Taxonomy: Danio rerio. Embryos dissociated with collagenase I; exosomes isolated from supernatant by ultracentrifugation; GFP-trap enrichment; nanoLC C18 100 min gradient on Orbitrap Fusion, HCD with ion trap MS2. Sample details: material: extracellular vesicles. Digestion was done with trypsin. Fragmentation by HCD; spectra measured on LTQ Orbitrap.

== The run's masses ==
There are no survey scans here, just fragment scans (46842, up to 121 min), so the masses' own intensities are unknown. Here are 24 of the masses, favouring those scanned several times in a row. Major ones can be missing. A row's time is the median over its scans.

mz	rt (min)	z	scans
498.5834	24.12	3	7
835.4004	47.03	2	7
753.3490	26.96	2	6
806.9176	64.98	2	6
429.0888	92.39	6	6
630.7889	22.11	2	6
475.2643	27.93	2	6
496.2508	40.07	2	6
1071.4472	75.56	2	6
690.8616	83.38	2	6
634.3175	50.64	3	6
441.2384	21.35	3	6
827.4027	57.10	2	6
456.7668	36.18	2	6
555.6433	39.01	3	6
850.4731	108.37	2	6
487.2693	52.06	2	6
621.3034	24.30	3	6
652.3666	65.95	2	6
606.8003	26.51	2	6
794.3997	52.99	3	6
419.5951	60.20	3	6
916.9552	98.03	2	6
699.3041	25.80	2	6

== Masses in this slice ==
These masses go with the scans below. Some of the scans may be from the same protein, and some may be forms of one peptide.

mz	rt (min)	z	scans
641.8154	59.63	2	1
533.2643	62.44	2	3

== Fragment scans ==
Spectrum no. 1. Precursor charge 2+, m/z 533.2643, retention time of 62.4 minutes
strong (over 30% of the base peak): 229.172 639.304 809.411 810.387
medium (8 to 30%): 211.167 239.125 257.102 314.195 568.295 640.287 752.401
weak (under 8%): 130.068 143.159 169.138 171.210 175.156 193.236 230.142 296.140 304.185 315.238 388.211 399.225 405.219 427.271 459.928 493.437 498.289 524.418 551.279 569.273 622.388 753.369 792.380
Fragment ions: 809.411 = y7, 639.304 = y5, 568.295 = y4, 752.401 = y6, 405.219 = y3, 792.380 = y7-NH3
Putative peptide: (+42.01)-DVGLAYTER (0.85)
Source protein: Vitellogenin 1 (vtg1, Q1LWN2)

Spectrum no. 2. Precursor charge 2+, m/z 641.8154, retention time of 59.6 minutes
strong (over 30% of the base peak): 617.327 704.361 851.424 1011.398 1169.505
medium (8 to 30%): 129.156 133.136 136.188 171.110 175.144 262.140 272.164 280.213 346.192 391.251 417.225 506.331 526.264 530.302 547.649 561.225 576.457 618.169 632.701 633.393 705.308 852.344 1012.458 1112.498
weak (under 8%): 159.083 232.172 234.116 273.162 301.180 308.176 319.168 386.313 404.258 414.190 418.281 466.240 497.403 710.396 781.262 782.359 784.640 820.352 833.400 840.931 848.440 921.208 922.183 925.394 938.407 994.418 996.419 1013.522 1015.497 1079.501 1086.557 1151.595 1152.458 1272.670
Fragment ions: 704.361 = y7, 851.424 = y8, 617.327 = y6, 1169.505 = y11, 417.225 = y4, 171.110 = b2, 530.302 = y5, 272.164 = b3, 346.192 = y3, 561.225 = b5-H2O, 1112.498 = y10, 273.162 = b3 M+1, 414.190 = b4-H2O, 833.400 = y8-H2O, 994.418 = y9-NH3, 1152.458 = y11-NH3
Putative peptide: IGTC(+57.02)FSSLANGR (0.99)
Source protein: Fibrillin-2b isoform X2 (fbn2b, A0AC58IF03)

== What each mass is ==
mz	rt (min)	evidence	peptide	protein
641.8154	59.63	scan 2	IGTC(+57.02)FSSLANGR	fbn2b
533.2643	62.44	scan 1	(+42.01)-DVGLAYTER	vtg1